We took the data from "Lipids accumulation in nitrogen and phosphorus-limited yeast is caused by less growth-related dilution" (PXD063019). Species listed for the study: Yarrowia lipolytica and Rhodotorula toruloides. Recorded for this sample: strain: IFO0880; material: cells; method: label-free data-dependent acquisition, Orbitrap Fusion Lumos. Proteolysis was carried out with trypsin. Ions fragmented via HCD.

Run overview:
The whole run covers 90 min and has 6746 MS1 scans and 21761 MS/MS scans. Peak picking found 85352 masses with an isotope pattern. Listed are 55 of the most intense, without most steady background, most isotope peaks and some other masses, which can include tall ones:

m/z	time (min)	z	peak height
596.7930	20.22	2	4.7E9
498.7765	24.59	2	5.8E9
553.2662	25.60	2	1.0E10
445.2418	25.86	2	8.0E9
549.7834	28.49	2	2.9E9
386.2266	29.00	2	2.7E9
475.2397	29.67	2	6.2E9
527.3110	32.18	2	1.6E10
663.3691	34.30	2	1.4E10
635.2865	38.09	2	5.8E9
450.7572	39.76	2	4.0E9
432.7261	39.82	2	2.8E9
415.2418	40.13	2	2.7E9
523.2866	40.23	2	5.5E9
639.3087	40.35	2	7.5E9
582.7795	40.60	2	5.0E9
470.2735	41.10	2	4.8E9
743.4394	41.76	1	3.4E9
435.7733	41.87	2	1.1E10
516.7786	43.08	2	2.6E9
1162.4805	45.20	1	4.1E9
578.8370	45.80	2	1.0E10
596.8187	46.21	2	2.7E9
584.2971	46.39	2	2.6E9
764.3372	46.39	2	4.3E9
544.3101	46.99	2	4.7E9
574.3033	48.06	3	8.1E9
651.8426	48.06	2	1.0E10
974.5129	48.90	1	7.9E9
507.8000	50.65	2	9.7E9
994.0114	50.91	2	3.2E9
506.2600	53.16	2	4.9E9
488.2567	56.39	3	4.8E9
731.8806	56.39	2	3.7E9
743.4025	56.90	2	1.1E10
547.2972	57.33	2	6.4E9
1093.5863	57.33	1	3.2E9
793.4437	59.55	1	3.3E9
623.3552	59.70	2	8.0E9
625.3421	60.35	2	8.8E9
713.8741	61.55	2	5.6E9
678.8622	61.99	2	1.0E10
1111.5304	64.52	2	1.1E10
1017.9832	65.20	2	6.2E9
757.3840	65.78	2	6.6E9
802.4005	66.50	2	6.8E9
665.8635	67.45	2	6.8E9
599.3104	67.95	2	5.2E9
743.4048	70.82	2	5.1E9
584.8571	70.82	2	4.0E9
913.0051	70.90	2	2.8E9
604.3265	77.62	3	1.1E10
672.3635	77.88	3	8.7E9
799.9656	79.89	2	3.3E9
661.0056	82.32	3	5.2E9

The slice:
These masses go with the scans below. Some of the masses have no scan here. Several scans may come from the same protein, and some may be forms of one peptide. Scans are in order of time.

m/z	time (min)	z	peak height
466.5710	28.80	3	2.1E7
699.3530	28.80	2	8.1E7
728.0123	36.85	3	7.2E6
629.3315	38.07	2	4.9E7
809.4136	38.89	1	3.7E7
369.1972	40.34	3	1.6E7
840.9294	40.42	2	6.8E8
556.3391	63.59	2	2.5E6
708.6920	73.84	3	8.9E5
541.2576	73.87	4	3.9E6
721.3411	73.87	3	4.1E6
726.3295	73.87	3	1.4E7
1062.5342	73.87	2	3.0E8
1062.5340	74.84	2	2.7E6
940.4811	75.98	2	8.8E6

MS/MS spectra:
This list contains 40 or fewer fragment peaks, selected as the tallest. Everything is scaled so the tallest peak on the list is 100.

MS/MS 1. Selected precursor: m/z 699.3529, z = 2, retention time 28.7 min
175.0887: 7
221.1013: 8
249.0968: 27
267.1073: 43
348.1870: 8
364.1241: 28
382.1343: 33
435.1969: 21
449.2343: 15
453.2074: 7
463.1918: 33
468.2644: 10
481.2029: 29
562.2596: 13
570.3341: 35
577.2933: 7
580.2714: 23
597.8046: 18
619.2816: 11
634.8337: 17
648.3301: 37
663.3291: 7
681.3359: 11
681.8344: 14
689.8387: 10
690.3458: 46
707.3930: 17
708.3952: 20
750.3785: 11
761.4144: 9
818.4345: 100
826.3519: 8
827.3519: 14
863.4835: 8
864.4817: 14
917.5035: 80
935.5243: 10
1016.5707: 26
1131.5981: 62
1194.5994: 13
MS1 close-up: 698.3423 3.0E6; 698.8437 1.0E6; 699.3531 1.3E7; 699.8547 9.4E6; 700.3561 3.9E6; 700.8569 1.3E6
Candidate: EHDVVGIAQTGSGK
Confidence in the match: 99%
Other contenders: n/a
Annotation: 818.4345 y9; 917.5035 y10; 1131.5981 y12; 690.3458 prec-H2O++; 267.1073 b2; 648.3301 y7; 463.1918 b4-H2O; 382.1343 b3; 481.2029 b4; 364.1241 b3-H2O; 249.0968 b2-H2O; 1016.5707 y11; 580.2714 b5; 634.8337 y13++; 449.2343 y5; 562.2596 b5-H2O; 750.3785 b7; 619.2816 b6-H2O; 761.4144 y8; 348.1870 y4; 453.2074 a4; 577.2933 y6

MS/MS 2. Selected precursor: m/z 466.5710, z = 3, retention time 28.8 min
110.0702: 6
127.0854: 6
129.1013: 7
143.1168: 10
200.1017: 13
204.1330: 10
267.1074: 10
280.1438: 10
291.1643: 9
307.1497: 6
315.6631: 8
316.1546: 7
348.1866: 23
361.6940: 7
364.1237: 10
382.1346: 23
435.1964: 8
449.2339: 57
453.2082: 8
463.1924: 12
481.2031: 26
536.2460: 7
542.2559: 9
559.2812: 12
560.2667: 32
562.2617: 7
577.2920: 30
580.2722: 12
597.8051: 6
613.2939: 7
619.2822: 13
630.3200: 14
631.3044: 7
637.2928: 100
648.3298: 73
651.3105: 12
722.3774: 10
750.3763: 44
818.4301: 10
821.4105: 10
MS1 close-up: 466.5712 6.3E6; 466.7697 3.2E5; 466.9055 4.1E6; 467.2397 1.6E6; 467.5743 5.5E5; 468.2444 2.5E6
Same neutral mass as scan 1, in a different charge state and at about the same time. Shared peaks include scan 1's b4, b5, b7, y4, y5, y6, y7 and y9.
Candidate: EHDVVGIAQTGSGK
Confidence in the match: 99%
Other contenders: n/a
Annotation: 637.2928 b6; 648.3298 y7; 449.2339 y5; 750.3763 b7; 560.2667 y6-NH3; 577.2920 y6; 481.2031 b4; 382.1346 b3; 348.1866 y4; 630.3200 y7-H2O; 619.2822 b6-H2O; 200.1017 int(AQ); 463.1924 b4-H2O; 559.2812 y6-H2O; 580.2722 b5; 821.4105 b8; 818.4301 y9; 364.1237 b3-H2O; 204.1330 y2; 722.3774 a7; 280.1438 y6-H2O++; 267.1074 b2; 291.1643 y3; 453.2082 a4; 315.6631 y7-H2O++; 129.1013 y1-H2O; 316.1546 y7-NH3++; 631.3044 y7-NH3; 562.2617 b5-H2O; 110.0702 imm H

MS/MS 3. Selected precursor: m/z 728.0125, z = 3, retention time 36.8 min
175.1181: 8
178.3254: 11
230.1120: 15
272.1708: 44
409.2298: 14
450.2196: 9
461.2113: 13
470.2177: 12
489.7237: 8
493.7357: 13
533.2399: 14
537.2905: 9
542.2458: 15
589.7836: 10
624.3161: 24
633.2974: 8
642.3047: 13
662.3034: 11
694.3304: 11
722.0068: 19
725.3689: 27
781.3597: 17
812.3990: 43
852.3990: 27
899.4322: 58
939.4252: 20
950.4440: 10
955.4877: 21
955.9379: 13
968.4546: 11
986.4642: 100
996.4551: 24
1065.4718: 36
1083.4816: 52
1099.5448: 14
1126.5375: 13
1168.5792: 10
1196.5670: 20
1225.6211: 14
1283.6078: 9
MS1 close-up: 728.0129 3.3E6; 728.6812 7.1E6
Candidate: RFEFGGSASGSLSSSTSQHPR
Confidence in the match: 99%
Other contenders: n/a
Annotation: 986.4642 y9; 899.4322 y8; 1083.4816 b11; 272.1708 y2; 812.3990 y7; 1065.4718 b11-H2O; 852.3990 b8; 725.3689 y6; 996.4551 b10; 624.3161 y5; 939.4252 b9; 1196.5670 b12; 722.0068 prec-H2O+++; 781.3597 b7; 542.2458 b11++; 533.2399 b11-H2O++; 409.2298 y3; 1099.5448 y10; 955.9379 b19++; 493.7357 y9++; 461.2113 b9-H2O++; 642.3047 b13++; 470.2177 b9++; 694.3304 b6; 968.4546 y9-H2O; 589.7836 b12-H2O++; 1168.5792 y11-H2O; 537.2905 y4; 450.2196 y8++; 1283.6078 b13; 633.2974 b13-H2O++; 489.7237 b10-H2O++; 175.1181 y1

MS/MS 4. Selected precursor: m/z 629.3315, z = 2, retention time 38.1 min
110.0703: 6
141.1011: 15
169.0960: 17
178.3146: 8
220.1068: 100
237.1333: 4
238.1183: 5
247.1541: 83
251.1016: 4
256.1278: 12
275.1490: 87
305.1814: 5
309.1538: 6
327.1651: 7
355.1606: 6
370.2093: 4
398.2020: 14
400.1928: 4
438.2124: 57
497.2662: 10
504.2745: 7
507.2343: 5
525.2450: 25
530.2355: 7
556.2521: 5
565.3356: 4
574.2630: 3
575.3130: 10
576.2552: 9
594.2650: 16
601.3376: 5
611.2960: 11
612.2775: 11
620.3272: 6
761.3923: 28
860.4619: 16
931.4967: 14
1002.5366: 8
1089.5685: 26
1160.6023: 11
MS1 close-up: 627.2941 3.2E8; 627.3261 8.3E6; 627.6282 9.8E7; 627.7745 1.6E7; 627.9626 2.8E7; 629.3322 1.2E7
Candidate: no reliable match

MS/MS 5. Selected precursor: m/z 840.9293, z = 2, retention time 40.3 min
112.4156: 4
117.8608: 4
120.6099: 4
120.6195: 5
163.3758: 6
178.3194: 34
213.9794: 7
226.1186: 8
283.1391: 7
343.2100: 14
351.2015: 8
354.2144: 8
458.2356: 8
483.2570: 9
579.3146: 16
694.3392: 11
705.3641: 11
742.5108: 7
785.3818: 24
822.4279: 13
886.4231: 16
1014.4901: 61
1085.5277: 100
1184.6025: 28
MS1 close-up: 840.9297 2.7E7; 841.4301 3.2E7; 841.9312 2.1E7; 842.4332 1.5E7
Candidate: ITGPQVAGATPTEDAPR
Confidence in the match: 99%
Other contenders: n/a
Annotation: 1085.5277 y11; 1014.4901 y10; 1184.6025 y12; 785.3818 y7; 886.4231 y8; 579.3146 b6-NH3; 343.2100 y3; 705.3641 y14++; 226.1186 int(PQ); 458.2356 y4; 351.2015 b4-H2O; 283.1391 int(GPQ)

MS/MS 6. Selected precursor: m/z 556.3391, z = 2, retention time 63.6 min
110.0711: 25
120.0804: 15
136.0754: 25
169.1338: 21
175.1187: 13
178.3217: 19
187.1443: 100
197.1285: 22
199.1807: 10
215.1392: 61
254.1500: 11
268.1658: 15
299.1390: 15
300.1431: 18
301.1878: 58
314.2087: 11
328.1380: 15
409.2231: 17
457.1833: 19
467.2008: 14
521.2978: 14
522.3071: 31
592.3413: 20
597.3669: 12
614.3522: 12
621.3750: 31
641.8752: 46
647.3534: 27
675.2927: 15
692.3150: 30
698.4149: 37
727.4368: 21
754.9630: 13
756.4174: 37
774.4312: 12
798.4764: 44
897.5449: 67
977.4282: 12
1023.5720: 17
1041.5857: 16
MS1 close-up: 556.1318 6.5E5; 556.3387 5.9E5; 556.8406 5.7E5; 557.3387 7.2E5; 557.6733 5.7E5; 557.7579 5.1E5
Candidate: TIVALDVVPGK
Confidence in the match: 99%
Other contenders: n/a
Annotation: 187.1443 a2; 897.5449 y9; 215.1392 b2; 301.1878 y3; 798.4764 y8; 197.1285 b2-H2O; 727.4368 y7; 614.3522 y6; 254.1500 int(VPG); 314.2087 b3
Probably mixed in: ANSGHPGAPMGM[Oxidation]APVAHVLFSR/4 at m/z 555.77, with 175.1187 y1; 409.2231 y3; 467.2008 b5; 522.3071 y4; 621.3750 y5; 692.3150 b8; 977.4282 b11

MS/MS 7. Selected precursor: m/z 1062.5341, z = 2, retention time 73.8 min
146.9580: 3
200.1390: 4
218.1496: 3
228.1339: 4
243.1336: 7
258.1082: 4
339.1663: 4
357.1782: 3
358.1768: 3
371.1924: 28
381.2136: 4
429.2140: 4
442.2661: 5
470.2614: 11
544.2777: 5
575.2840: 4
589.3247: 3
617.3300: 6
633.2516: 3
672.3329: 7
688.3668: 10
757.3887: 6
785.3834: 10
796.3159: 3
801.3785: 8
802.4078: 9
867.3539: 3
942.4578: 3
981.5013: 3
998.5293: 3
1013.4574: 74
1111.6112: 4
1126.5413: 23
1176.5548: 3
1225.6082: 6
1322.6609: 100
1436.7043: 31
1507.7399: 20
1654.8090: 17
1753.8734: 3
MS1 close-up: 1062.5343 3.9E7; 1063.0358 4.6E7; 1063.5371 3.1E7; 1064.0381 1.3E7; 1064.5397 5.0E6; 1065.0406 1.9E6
Candidate: LEQVFANPVLPDEGAYYAK
Confidence in the match: 99%
Other contenders: n/a
Annotation: 1322.6609 y12; 1013.4574 y9; 1436.7043 y13; 371.1924 b3; 1126.5413 y10; 1507.7399 y14; 1654.8090 y15; 470.2614 b4; 785.3834 b7-NH3; 688.3668 b6; 802.4078 b7; 801.3785 y7; 672.3329 y6; 243.1336 b2; 617.3300 b5; 1225.6082 y11; 544.2777 y4; 442.2661 a4; 381.2136 y3; 228.1339 int(QV); 258.1082 int(EQ); 1111.6112 b10; 339.1663 int(EQV-H2O); 200.1390 y2-H2O; 357.1782 int(EQV); 998.5293 b9; 633.2516 int(PDEGAY); 218.1496 y2; 981.5013 b9-NH3; 1753.8734 y16

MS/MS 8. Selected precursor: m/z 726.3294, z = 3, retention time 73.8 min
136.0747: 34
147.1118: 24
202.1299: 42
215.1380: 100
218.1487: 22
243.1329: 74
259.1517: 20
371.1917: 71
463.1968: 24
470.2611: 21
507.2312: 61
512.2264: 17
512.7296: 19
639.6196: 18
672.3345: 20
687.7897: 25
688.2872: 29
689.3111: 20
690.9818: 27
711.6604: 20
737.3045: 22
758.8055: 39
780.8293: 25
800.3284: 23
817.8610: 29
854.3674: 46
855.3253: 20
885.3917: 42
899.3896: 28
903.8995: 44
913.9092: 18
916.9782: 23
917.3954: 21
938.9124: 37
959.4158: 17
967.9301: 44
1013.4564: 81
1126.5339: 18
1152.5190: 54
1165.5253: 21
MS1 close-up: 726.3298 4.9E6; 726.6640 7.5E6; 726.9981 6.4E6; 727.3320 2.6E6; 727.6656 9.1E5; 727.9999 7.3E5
Candidate: no peptide assigned

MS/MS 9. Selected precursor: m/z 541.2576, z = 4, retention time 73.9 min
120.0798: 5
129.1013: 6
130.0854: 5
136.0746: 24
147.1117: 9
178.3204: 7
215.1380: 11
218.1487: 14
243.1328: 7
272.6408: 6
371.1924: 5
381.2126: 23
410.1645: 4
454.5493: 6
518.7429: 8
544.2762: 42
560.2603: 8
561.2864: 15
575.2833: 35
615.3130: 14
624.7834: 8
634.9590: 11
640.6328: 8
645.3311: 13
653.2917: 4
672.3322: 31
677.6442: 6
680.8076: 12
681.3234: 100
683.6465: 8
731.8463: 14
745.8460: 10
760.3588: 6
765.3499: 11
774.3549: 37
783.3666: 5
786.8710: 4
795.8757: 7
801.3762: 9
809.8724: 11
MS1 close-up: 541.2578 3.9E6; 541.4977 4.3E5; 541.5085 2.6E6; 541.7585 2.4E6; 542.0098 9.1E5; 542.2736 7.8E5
Against scan 7, this peptide measures about 37.95 Da heavier. Recurring here: scan 7's b2, b3, y2, y3, y4, y6 and y7.
Candidate: LEQVFANPVLPDEGAYYAK with a calcium ion in place of two protons (+37.947 Da); the site is not settled
Confidence in the match: 90%
Other contenders: n/a
Annotation: 544.2762 y4; 672.3322 y6; 136.0746 imm Y; 381.2126 y3; 218.1487 y2; 615.3130 y5; 680.8076 y12++; 215.1380 a2; 801.3762 y7; 147.1117 y1; 243.1328 b2; 272.6408 y4++; 129.1013 y1-H2O; 783.3666 y7-H2O; 371.1924 b3; 120.0798 imm F; 130.0854 y1-NH3

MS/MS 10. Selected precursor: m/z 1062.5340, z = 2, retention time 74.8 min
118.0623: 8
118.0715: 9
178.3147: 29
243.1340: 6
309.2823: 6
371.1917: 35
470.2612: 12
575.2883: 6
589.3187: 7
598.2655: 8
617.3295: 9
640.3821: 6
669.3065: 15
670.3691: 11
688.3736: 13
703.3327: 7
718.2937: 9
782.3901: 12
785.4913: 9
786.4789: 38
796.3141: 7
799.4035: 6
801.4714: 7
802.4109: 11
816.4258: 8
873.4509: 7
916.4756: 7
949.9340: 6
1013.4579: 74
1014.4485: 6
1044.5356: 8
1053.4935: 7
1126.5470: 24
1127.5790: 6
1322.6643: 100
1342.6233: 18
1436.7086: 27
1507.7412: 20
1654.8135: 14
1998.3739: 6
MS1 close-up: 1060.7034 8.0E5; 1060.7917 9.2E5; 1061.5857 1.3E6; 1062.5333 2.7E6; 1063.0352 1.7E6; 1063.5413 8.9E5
Same precursor as scan 7. The peaks in common include that scan's b6, b7, y9, y10, y12, y13, y14 and y15.
Candidate: LEQVFANPVLPDEGAYYAK
Confidence in the match: 90%
Other contenders: n/a
Annotation: 1322.6643 y12; 1013.4579 y9; 371.1917 b3; 1436.7086 y13; 1126.5470 y10; 1507.7412 y14; 1654.8135 y15; 688.3736 b6; 470.2612 b4; 802.4109 b7; 617.3295 b5; 243.1340 b2

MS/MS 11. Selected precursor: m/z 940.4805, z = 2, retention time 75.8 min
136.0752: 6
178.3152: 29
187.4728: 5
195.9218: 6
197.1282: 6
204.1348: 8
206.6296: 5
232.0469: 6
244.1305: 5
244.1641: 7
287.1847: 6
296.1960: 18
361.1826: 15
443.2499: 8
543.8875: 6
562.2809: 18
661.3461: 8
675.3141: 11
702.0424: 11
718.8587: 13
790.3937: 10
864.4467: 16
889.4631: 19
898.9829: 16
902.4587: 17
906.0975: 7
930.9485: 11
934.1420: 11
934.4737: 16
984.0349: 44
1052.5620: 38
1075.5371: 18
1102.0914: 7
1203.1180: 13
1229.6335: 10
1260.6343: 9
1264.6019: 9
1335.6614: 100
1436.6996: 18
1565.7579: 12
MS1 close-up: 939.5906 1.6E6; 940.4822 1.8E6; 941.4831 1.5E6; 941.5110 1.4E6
Candidate: LTVQ[Deamidated]TPYWVEVGSVDGK with an M+1 precursor
Confidence in the match: 90%
Other contenders: n/a
Annotation: 1335.6614 y12; 889.4631 y9; 296.1960 b3-H2O; 1075.5371 y10; 562.2809 y6; 1436.6996 y13; 718.8587 y13++; 1565.7579 y14; 675.3141 int(PYWVE); 790.3937 y8; 443.2499 b4; 204.1348 y2; 661.3461 y7; 197.1282 b2-H2O; 136.0752 imm Y; 244.1305 int(VGS)

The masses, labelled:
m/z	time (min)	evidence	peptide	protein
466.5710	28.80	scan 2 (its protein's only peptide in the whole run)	EHDVVGIAQTGSGK	ATP-dependent RNA helicase (A0A0K3CH85) (rests on one peptide)
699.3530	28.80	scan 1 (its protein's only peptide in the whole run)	EHDVVGIAQTGSGK	ATP-dependent RNA helicase (A0A0K3CH85) (rests on one peptide)
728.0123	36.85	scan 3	RFEFGGSASGSLSSSTSQHPR	Homoaconitase, mitochondrial (A0A0K3CFR8)
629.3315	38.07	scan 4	unlabelled	-
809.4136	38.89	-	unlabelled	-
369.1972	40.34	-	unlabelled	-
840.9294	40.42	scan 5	ITGPQVAGATPTEDAPR	Homoaconitase, mitochondrial (A0A0K3CFR8)
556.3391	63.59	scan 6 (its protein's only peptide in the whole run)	TIVALDVVPGK	RHTO0S07e00232g1_1 (A0A061B6K4) (rests on one peptide)
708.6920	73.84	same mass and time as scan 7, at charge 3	LEQVFANPVLPDEGAYYAK	Homoaconitase, mitochondrial (A0A0K3CFR8)
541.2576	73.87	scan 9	LEQVFANPVLPDEGAYYAK plus a calcium ion in place of two protons (+37.947 Da), site not determined	Homoaconitase, mitochondrial (A0A0K3CFR8)
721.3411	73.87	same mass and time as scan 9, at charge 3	LEQVFANPVLPDEGAYYAK and a calcium ion in place of two protons (+37.947 Da), position not fixed by the fragments	Homoaconitase, mitochondrial (A0A0K3CFR8)
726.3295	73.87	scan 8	unlabelled	-
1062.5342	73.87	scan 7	LEQVFANPVLPDEGAYYAK	Homoaconitase, mitochondrial (A0A0K3CFR8)
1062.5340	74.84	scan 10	LEQVFANPVLPDEGAYYAK	Homoaconitase, mitochondrial (A0A0K3CFR8)
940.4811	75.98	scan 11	LTVQ[Deamidated]TPYWVEVGSVDGK with an M+1 precursor	Homoaconitase, mitochondrial (A0A0K3CFR8)

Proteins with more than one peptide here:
- Scans 3, 5, 7, 9, 10 and 11: 4 peptides of Homoaconitase, mitochondrial (FGENESH: predicted gene_8.285, A0A0K3CFR8). These scans cover residues 273-293, 299-317, 473-489 and 668-684 of its 727 residues.